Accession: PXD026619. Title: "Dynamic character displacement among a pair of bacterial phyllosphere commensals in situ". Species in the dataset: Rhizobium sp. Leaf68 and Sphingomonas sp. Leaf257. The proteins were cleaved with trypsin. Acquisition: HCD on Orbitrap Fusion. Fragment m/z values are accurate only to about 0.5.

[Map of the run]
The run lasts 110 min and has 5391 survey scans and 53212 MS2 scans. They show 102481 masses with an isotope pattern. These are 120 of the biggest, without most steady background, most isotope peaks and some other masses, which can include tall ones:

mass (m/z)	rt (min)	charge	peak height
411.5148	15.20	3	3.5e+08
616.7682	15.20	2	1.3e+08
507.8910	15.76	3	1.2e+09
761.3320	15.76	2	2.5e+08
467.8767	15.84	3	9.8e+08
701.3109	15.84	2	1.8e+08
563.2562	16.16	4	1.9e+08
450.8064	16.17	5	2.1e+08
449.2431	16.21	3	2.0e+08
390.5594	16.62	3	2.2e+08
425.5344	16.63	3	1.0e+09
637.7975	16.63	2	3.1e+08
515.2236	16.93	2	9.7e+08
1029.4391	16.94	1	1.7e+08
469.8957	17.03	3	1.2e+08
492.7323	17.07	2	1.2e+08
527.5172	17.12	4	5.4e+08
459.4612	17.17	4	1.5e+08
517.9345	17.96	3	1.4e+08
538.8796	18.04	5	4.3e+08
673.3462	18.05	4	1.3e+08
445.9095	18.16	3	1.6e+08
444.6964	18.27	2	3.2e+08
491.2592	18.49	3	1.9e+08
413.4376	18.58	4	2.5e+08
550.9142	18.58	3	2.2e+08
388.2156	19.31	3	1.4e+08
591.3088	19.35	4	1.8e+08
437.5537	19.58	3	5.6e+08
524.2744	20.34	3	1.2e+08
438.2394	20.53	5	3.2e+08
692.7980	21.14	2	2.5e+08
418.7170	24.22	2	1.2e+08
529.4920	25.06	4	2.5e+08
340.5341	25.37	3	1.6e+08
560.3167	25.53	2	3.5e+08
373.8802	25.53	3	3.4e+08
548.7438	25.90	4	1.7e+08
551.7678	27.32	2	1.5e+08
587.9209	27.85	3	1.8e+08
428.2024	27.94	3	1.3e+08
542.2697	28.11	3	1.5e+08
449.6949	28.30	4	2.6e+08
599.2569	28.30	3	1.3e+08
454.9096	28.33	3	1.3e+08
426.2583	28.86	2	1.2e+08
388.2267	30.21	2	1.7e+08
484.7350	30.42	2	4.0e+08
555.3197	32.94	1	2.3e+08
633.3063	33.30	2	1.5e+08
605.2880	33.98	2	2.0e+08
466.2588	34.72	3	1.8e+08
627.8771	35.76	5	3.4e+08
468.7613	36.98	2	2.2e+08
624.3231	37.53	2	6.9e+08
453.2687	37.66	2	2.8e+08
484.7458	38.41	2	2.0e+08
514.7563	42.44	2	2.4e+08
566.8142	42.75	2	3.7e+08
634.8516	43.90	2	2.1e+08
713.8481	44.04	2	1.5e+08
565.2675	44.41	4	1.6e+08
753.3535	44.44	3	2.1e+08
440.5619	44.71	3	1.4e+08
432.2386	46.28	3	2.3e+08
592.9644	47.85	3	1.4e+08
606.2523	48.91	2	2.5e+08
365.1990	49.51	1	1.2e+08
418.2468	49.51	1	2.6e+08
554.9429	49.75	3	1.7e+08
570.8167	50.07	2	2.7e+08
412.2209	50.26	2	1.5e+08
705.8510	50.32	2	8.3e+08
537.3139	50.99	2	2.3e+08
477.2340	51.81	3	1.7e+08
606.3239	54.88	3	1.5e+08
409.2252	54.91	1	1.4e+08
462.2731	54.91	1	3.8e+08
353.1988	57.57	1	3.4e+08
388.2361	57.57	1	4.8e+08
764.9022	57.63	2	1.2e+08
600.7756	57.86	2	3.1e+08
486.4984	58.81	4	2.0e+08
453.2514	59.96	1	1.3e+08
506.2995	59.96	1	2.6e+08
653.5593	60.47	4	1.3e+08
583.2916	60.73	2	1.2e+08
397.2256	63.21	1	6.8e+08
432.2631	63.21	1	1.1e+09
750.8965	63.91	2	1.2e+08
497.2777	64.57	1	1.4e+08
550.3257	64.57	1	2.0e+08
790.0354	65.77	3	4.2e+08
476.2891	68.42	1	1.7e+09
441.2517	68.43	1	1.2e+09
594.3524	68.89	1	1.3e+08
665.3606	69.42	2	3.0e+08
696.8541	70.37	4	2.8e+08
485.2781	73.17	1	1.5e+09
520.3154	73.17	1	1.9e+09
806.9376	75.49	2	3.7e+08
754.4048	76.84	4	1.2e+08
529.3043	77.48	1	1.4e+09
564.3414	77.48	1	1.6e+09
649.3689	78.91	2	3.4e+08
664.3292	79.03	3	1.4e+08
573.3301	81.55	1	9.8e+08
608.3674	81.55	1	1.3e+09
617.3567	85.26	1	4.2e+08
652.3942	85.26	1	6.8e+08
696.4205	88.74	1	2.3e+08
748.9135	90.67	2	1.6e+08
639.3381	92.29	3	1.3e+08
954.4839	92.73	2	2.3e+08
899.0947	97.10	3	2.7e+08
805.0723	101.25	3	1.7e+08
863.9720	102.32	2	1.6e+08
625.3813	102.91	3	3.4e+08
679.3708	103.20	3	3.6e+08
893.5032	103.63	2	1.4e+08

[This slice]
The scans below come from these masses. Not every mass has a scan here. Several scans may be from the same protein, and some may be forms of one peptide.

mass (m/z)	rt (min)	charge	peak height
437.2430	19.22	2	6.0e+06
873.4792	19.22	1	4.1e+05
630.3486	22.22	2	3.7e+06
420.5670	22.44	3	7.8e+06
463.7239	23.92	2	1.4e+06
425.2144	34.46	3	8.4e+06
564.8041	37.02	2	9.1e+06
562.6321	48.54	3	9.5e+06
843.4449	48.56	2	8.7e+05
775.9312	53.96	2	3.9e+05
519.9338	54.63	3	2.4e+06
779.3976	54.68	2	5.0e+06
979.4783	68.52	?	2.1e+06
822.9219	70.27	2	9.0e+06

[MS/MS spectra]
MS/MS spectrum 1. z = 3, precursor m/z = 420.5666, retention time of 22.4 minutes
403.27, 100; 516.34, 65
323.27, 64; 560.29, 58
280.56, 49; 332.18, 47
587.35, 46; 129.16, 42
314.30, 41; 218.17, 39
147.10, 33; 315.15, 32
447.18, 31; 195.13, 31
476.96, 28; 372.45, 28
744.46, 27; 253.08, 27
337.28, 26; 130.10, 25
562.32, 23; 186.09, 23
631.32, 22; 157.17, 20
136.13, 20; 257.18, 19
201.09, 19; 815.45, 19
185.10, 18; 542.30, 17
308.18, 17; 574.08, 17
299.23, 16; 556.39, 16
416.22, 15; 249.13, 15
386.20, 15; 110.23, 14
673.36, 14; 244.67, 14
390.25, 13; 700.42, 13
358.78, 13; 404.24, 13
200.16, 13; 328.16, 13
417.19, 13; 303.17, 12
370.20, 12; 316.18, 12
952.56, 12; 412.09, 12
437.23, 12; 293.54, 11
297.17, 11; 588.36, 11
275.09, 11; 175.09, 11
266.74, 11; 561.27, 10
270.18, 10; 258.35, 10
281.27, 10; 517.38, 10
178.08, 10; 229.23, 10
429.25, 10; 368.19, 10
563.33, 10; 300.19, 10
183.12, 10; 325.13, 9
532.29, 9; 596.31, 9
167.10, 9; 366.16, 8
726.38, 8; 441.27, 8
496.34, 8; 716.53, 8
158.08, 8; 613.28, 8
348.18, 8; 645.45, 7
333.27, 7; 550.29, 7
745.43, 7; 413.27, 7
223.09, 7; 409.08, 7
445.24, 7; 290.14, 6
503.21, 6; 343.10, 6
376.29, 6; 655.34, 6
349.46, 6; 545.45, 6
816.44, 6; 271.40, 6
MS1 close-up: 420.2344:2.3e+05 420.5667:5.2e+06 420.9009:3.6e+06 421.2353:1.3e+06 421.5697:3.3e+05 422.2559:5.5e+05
Peak annotations: 147.10 is y1 +K, 218.17 is y2 +A, 332.18 is y3 +N, 403.27 is y4 +A, 516.34 is y5 +I, 587.35 is y6 +A, 700.42 is y7 +L, 815.45 is y8 +D, 952.56 is y9 +H, 476.96 is y9^2, 545.45 is y10^2 +H, 574.08 is y11^2 +G, 308.18 is b3 +LGH, 445.24 is b4 +H, 223.09 is b4^2, 560.29 is b5 +D, 280.56 is b5^2, 673.36 is b6 +L, 337.28 is b6^2, 744.46 is b7 +A, 429.25 is b8^2 +I, 129.16 is y1-18, 200.16 is y2-18, 314.30 is y3-18, 386.20 is y4-17, 290.14 is b3-18, 542.30 is b5-18, 655.34 is b6-18, 726.38 is b7-18, 532.29 is a5, 404.24 is y4+i, 517.38 is y5+i, 561.27 is b5+i, 588.36 is y6+i, 745.43 is b7+i, 816.44 is y8+i
ID: LGHHDLAIANAK
P(correct): 0.99

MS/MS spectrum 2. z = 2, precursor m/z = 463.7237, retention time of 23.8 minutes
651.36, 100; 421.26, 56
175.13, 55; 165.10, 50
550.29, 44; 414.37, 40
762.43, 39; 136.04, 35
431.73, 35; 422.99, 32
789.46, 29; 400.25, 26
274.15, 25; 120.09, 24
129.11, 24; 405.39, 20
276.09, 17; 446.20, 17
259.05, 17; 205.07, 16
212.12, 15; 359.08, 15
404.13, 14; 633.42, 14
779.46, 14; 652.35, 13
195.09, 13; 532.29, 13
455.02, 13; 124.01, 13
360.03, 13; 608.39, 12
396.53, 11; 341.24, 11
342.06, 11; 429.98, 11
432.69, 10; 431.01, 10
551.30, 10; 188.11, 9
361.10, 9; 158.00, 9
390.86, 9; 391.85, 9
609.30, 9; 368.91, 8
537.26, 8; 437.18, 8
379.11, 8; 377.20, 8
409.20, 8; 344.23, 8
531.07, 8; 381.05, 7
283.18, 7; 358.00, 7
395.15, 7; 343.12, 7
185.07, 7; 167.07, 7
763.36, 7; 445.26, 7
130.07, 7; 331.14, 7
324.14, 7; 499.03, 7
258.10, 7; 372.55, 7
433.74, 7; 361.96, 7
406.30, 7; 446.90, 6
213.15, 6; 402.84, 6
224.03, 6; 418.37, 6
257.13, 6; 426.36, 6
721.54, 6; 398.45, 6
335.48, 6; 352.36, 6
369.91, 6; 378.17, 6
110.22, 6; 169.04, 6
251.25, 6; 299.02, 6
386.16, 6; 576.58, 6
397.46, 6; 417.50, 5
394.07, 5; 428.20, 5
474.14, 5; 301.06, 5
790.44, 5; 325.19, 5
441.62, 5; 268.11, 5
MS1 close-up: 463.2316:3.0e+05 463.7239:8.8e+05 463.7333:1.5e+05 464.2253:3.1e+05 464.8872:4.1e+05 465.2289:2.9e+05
Peak annotations: 175.13 is y1 +R, 550.29 is y4 +PDY, 651.36 is y5 +T, 779.46 is y6 +K, 276.09 is b2 +M[+15.9949]K, 377.20 is b3 +T, 532.29 is y4-18, 762.43 is y6-17, 258.10 is b2-18, 259.05 is b2-17, 120.09 is a1, 455.02 is p-18^2, 136.04 is Imm-Y, 551.30 is y4+i, 652.35 is y5+i, 763.36 is y6-17+i
ID: M[+15.9949]KTPDYR
P(correct): 0.80

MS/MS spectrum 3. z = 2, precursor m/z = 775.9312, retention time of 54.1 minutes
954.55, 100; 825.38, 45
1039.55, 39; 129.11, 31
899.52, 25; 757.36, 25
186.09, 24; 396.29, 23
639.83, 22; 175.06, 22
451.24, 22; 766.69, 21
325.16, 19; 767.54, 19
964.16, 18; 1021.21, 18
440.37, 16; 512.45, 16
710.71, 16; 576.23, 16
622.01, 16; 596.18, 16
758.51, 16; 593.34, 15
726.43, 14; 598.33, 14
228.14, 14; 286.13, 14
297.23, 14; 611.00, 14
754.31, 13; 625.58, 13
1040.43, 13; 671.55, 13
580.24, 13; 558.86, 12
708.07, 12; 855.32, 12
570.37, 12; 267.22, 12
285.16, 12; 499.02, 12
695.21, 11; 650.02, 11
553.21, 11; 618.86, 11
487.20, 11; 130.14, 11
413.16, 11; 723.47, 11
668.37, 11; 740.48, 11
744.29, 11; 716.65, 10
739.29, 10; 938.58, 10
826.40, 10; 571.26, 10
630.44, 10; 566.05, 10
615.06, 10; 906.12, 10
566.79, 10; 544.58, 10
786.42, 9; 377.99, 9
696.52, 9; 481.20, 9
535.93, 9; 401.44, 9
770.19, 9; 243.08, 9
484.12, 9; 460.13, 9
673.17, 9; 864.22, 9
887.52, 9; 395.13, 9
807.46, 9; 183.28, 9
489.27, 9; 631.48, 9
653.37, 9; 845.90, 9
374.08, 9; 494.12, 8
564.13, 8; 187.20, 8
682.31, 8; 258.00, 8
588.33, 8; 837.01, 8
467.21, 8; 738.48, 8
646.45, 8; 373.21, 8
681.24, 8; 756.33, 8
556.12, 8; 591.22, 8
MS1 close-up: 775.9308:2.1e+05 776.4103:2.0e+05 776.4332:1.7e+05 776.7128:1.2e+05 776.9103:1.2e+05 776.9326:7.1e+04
Peak annotations: -
ID: none found

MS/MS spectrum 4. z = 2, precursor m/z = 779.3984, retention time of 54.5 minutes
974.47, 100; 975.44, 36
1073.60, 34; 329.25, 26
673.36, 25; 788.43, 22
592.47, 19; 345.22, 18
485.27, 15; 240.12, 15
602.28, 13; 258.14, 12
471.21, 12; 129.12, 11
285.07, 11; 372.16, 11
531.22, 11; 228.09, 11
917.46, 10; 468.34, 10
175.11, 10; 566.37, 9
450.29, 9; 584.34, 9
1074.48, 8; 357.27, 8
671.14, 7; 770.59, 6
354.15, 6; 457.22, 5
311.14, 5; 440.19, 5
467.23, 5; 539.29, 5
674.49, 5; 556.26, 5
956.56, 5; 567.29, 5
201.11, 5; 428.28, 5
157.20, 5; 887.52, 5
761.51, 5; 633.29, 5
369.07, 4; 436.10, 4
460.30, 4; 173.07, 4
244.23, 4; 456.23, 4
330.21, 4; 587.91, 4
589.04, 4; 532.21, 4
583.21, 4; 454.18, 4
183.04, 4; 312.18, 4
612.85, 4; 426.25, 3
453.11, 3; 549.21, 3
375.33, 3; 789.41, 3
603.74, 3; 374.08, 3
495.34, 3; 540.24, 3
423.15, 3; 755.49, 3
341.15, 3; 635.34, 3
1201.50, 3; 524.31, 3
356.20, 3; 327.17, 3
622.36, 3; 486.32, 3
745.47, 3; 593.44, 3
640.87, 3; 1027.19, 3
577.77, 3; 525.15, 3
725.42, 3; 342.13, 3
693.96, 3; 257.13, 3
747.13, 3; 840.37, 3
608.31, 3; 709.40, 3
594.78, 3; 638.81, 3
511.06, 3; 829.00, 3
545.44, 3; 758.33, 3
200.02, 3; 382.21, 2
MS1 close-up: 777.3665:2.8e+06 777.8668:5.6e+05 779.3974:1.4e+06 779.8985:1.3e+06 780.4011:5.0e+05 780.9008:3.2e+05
Peak annotations: 175.11 is y1 +R, 345.22 is y3 +AV, 460.30 is y4 +D, 531.22 is y5 +A, 602.28 is y6 +A, 673.36 is y7 +A, 788.43 is y8 +D, 917.46 is y9 +E, 974.47 is y10 +G, 1073.60 is y11 +V, 1201.50 is y12 +Q, 201.11 is b2 +LS, 258.14 is b3 +G, 357.27 is b4 +V, 485.27 is b5 +Q, 584.34 is b6 +V, 157.20 is y1-18, 257.13 is y2-17, 327.17 is y3-18, 450.29 is y9-18^2, 592.47 is y12-18^2, 183.04 is b2-18, 240.12 is b3-18, 467.23 is b5-18, 468.34 is b5-17, 566.37 is b6-18, 173.07 is a2, 329.25 is a4, 457.22 is a5, 556.26 is a6, 486.32 is b5+i, 532.21 is y5+i, 674.49 is y7+i, 789.41 is y8+i, 975.44 is y10+i, 1074.48 is y11+i
ID: LSGVQVGEDAAADAVR
P(correct): 0.99

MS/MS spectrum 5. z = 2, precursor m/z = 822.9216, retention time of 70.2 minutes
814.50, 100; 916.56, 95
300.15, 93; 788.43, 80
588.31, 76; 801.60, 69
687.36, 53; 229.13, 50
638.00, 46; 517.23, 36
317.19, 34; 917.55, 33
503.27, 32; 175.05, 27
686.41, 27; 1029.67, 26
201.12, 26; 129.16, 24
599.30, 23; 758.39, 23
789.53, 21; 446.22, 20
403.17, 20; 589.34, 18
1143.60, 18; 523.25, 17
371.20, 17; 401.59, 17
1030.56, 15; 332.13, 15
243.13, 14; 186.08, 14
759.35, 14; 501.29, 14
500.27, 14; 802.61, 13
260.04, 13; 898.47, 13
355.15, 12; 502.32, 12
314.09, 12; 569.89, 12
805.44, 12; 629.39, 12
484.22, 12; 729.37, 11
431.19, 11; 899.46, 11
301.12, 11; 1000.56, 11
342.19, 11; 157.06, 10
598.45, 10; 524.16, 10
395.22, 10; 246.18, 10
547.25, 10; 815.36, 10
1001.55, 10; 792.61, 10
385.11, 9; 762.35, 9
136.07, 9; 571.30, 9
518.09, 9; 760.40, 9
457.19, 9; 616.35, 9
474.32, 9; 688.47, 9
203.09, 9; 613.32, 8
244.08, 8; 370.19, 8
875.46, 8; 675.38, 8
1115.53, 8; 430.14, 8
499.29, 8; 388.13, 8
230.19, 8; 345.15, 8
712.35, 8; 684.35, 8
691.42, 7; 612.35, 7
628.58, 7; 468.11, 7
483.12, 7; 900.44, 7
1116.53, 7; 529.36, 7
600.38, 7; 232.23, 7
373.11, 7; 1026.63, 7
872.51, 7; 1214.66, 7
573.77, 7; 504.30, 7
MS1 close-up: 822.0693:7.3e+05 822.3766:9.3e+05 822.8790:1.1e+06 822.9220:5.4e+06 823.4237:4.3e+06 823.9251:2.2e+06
Peak annotations: 175.05 is y1 +R, 246.18 is y2 +A, 317.19 is y3 +A, 446.22 is y4 +E, 517.23 is y5 +A, 588.31 is y6 +A, 687.36 is y7 +V, 788.43 is y8 +T, 916.56 is y9 +Q, 1029.67 is y10 +L, 1143.60 is y11 +N, 1214.66 is y12 +A, 229.13 is b2 +VE, 300.15 is b3 +A, 431.19 is b4 +M, 616.35 is b6 +AN, 729.37 is b7 +L, 157.06 is y1-18, 499.29 is y5-18, 500.27 is y5-17, 571.30 is y6-17, 898.47 is y9-18, 484.22 is b5-18, 712.35 is b7-17, 201.12 is a2, 403.17 is a4, 474.32 is a5, 518.09 is y5+i, 589.34 is y6+i, 688.47 is y7+i, 789.53 is y8+i, 917.55 is y9+i, 1030.56 is y10+i
ID: VEAMANLQTVAAEAAR
P(correct): 0.99

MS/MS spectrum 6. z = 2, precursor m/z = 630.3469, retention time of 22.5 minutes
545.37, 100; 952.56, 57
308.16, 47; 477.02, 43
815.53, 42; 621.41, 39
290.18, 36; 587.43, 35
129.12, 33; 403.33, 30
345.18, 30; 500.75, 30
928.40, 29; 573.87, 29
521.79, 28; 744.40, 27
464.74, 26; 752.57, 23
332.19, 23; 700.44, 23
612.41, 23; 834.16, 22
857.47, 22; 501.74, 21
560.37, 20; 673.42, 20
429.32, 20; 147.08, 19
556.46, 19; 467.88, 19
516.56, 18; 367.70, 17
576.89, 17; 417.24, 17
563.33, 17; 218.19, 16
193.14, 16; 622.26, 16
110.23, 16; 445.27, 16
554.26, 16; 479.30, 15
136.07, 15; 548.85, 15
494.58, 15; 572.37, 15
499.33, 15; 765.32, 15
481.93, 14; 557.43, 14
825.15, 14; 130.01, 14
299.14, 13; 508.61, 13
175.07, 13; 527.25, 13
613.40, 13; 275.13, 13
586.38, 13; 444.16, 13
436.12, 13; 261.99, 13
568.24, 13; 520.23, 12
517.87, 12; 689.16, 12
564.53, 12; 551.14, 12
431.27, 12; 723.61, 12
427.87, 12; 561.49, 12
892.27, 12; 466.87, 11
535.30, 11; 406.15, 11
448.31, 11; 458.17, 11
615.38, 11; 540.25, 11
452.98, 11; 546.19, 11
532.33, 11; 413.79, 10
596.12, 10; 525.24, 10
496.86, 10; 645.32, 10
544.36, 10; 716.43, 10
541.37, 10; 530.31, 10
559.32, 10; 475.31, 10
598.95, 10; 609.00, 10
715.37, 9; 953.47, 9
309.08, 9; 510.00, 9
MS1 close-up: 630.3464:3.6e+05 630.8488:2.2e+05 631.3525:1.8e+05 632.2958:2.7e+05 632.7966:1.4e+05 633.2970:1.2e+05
The same neutral mass as scan 1, at another charge and at about the same time. The peaks in common include scan 1's y3, y4, y6, y7, y8, y9, y9^2 and y10^2.
Peak annotations: 147.08 is y1 +K, 218.19 is y2 +A, 332.19 is y3 +N, 403.33 is y4 +A, 587.43 is y6 +AI, 700.44 is y7 +L, 815.53 is y8 +D, 952.56 is y9 +H, 477.02 is y9^2, 545.37 is y10^2 +H, 308.16 is b3 +LGH, 445.27 is b4 +H, 560.37 is b5 +D, 673.42 is b6 +L, 744.40 is b7 +A, 857.47 is b8 +I, 129.12 is y1-18, 499.33 is y5-17, 290.18 is b3-18, 417.24 is a4, 621.41 is p-18^2, 953.47 is y9+i
ID: LGHHDLAIANAK
P(correct): 0.99

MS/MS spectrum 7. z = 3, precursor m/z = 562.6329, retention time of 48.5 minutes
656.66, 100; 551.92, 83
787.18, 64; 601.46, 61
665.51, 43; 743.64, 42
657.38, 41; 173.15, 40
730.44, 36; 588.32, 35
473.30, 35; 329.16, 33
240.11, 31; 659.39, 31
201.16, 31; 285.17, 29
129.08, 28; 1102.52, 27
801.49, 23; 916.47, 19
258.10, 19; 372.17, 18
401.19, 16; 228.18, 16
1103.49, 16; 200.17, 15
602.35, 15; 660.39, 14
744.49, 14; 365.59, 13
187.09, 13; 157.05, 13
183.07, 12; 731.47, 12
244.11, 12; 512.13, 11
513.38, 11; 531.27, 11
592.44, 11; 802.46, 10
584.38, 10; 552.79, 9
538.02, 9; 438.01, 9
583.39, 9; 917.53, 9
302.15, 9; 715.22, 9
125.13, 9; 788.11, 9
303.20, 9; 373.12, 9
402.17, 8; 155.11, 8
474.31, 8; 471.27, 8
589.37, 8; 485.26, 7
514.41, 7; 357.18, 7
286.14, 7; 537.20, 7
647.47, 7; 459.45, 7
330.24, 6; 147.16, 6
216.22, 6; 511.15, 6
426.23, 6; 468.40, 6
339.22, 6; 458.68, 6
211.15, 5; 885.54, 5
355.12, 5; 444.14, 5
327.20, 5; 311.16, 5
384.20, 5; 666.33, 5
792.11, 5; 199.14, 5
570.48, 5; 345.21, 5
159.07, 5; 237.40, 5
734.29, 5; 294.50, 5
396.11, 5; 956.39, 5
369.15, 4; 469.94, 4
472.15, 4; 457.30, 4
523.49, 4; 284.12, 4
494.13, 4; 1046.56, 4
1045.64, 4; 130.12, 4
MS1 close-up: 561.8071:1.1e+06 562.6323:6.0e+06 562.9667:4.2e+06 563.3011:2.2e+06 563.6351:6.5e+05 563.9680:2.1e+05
Against scan 4, this peptide measures about 128.09 Da heavier. The peaks in common include that scan's b2, b3, b4, b5 and b6. Shifted by that mass: that scan's y1 to 303.20 (y2 here), y3 to 473.30 (y4 here), y4 to 588.32 (y5 here), y5 to 659.39 (y6 here), y6 to 730.44 (y7 here).
Peak annotations: 147.16 is y1 +K, 303.20 is y2 +R, 473.30 is y4 +AV, 588.32 is y5 +D, 659.39 is y6 +A, 730.44 is y7 +A, 801.49 is y8 +A, 401.19 is y8^2, 916.47 is y9 +D, 458.68 is y9^2, 1045.64 is y10 +E, 523.49 is y10^2, 1102.52 is y11 +G, 551.92 is y11^2, 601.46 is y12^2 +V, 665.51 is y13^2 +Q, 715.22 is y14^2 +V, 743.64 is y15^2 +G, 787.18 is y16^2 +S, 201.16 is b2 +LS, 258.10 is b3 +G, 357.18 is b4 +V, 485.26 is b5 +Q, 584.38 is b6 +V, 885.54 is b9 +GED, 956.39 is b10 +A, 129.08 is y1-18, 285.17 is y2-18, 592.44 is y12-18^2, 183.07 is b2-18, 240.11 is b3-18, 339.22 is b4-18, 173.15 is a2, 329.16 is a4, 457.30 is a5, 474.31 is y4+i, 589.37 is y5+i, 660.39 is y6+i, 731.47 is y7+i, 802.46 is y8+i, 917.53 is y9+i, 1103.49 is y11+i
ID: LSGVQVGEDAAADAVRK
P(correct): 0.99

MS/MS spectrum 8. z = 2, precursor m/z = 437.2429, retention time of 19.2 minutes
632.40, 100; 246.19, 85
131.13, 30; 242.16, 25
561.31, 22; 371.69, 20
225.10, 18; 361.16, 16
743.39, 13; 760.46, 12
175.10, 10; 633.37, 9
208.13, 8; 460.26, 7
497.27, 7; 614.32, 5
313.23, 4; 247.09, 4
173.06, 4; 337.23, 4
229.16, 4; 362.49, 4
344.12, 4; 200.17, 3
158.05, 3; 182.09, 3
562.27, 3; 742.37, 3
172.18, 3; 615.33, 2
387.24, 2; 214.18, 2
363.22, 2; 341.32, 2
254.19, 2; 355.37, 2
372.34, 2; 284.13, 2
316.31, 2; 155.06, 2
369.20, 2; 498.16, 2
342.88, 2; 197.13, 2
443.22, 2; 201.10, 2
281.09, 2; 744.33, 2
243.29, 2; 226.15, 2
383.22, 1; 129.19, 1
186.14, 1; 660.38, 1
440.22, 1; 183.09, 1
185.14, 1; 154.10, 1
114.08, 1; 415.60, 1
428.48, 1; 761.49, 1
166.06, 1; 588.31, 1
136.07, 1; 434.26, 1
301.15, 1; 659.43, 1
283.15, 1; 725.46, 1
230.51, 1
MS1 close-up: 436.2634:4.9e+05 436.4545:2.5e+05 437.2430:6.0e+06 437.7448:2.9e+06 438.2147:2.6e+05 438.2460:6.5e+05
Peak annotations: 175.10 is y1 +R, 246.19 is y2 +A, 361.16 is y3 +D, 460.26 is y4 +V, 561.31 is y5 +T, 632.40 is y6 +A, 760.46 is y7 +Q, 242.16 is b2 +IQ, 313.23 is b3 +A, 158.05 is y1-17, 229.16 is y2-17, 344.12 is y3-17, 614.32 is y6-18, 742.37 is y7-18, 743.39 is y7-17, 371.69 is y7-18^2, 225.10 is b2-17, 214.18 is a2, 562.27 is y5+i, 633.37 is y6+i, 744.33 is y7-17+i, 761.49 is y7+i
ID: IQATVDAR
P(correct): 0.99

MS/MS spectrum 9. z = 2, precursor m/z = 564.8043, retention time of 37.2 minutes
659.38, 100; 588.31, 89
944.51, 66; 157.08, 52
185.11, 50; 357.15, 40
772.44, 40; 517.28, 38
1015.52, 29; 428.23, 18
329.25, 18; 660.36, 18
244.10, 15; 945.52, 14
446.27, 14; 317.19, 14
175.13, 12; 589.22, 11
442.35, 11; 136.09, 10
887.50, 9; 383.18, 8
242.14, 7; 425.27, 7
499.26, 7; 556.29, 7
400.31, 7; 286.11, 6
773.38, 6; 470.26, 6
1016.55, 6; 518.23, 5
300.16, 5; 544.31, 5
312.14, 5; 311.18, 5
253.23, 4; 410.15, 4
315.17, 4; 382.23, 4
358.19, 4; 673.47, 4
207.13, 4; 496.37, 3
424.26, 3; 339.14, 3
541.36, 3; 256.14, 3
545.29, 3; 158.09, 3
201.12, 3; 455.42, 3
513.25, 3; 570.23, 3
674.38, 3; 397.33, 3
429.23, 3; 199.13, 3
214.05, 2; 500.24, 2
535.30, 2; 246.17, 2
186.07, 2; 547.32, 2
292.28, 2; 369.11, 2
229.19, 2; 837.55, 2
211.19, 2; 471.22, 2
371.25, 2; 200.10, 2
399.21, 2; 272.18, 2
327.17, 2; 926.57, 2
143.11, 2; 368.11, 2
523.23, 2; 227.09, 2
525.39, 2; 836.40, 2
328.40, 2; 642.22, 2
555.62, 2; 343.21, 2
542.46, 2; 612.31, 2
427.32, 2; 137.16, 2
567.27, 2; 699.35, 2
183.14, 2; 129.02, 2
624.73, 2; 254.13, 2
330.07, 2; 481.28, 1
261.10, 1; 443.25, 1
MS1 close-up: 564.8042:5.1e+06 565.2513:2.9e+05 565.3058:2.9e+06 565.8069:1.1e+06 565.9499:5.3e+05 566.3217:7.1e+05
Peak annotations: 175.13 is y1 +R, 246.17 is y2 +A, 317.19 is y3 +A, 446.27 is y4 +E, 517.28 is y5 +A, 588.31 is y6 +A, 659.38 is y7 +A, 772.44 is y8 +L, 887.50 is y9 +D, 944.51 is y10 +G, 1015.52 is y11 +A, 185.11 is b2 +IA, 242.14 is b3 +G, 357.15 is b4 +D, 470.26 is b5 +L, 541.36 is b6 +A, 229.19 is y2-17, 300.16 is y3-17, 428.23 is y4-18, 570.23 is y6-18, 339.14 is b4-18, 329.25 is a4, 442.35 is a5, 157.08 is a2 or y1-18, 358.19 is b4+i, 471.22 is b5+i, 518.23 is y5+i, 542.46 is b6+i, 589.22 is y6+i, 660.36 is y7+i, 773.38 is y8+i, 945.52 is y10+i, 1016.55 is y11+i
ID: IAGDLAAAEAAR
P(correct): 0.99

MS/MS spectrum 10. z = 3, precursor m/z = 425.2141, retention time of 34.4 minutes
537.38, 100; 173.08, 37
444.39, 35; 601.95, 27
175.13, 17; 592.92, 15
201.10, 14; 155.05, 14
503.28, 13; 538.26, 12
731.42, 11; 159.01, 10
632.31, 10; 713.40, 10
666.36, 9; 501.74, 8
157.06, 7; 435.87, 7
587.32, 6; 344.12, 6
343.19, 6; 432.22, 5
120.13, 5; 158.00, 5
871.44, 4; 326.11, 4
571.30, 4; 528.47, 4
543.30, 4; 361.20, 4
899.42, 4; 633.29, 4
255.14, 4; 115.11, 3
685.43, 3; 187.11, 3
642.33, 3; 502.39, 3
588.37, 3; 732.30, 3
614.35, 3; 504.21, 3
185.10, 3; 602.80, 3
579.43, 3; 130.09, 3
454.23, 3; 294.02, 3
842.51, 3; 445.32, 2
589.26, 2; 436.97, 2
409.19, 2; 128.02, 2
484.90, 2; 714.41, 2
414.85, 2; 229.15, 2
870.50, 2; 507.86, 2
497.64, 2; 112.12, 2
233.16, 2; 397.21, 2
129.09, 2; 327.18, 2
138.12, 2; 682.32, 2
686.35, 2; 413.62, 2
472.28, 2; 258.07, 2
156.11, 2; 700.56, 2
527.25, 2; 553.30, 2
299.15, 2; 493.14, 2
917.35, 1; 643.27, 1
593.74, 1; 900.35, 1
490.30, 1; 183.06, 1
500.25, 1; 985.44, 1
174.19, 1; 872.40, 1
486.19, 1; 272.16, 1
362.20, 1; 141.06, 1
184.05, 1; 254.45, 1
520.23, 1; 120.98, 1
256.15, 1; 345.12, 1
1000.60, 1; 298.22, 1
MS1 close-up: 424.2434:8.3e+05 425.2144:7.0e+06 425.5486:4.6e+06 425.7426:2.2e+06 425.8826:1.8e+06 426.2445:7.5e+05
Peak annotations: 175.13 is y1 +R, 361.20 is y2 +W, 432.22 is y3 +A, 503.28 is y4 +A, 632.31 is y5 +E, 731.42 is y6 +V, 444.39 is y7^2 +R, 501.74 is y8^2 +D, 537.38 is y9^2 +A, 601.95 is y10^2 +E, 201.10 is b2 +AE, 543.30 is b5 +ADR, 642.33 is b6 +V, 842.51 is b8 +EA, 343.19 is y2-18, 713.40 is y6-18, 870.50 is y7-17, 592.92 is y10-18^2, 173.08 is a2, 159.01 is Imm-W, 362.20 is y2+i, 504.21 is y4+i, 633.29 is y5+i, 643.27 is b6+i, 732.30 is y6+i
ID: AEADRVEAAWR
P(correct): 0.99

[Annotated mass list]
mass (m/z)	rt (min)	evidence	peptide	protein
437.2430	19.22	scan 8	IQATVDAR	ATPase (A0ABU5LUS8)
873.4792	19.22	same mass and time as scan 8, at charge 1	IQATVDAR	ATPase (A0ABU5LUS8)
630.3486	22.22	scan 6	LGHHDLAIANAK	ATPase (A0ABU5LUS8)
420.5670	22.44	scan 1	LGHHDLAIANAK	ATPase (A0ABU5LUS8)
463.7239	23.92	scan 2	M[+15.9949]KTPDYR (uncertain)	-
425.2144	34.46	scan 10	AEADRVEAAWR	ATPase (A0ABU5LUS8)
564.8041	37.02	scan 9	IAGDLAAAEAAR	ATPase (A0ABU5LUS8)
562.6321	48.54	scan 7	LSGVQVGEDAAADAVRK	ATPase (A0ABU5LUS8)
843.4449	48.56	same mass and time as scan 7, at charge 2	LSGVQVGEDAAADAVRK	ATPase (A0ABU5LUS8)
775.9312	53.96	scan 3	unknown	-
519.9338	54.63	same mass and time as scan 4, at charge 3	LSGVQVGEDAAADAVR	ATPase (A0ABU5LUS8)
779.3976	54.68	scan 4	LSGVQVGEDAAADAVR	ATPase (A0ABU5LUS8)
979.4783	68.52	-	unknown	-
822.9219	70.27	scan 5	VEAMANLQTVAAEAAR	ATPase (A0ABU5LUS8)

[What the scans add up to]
- Scans 1, 4, 5, 6, 7, 8, 9 and 10: 7 peptides of ATPase (N4G62_15865, A0ABU5LUS8, Sphingomonas sanguinis). These scans cover residues 37-44, 48-70, 110-137 and 143-159 of its 164 residues.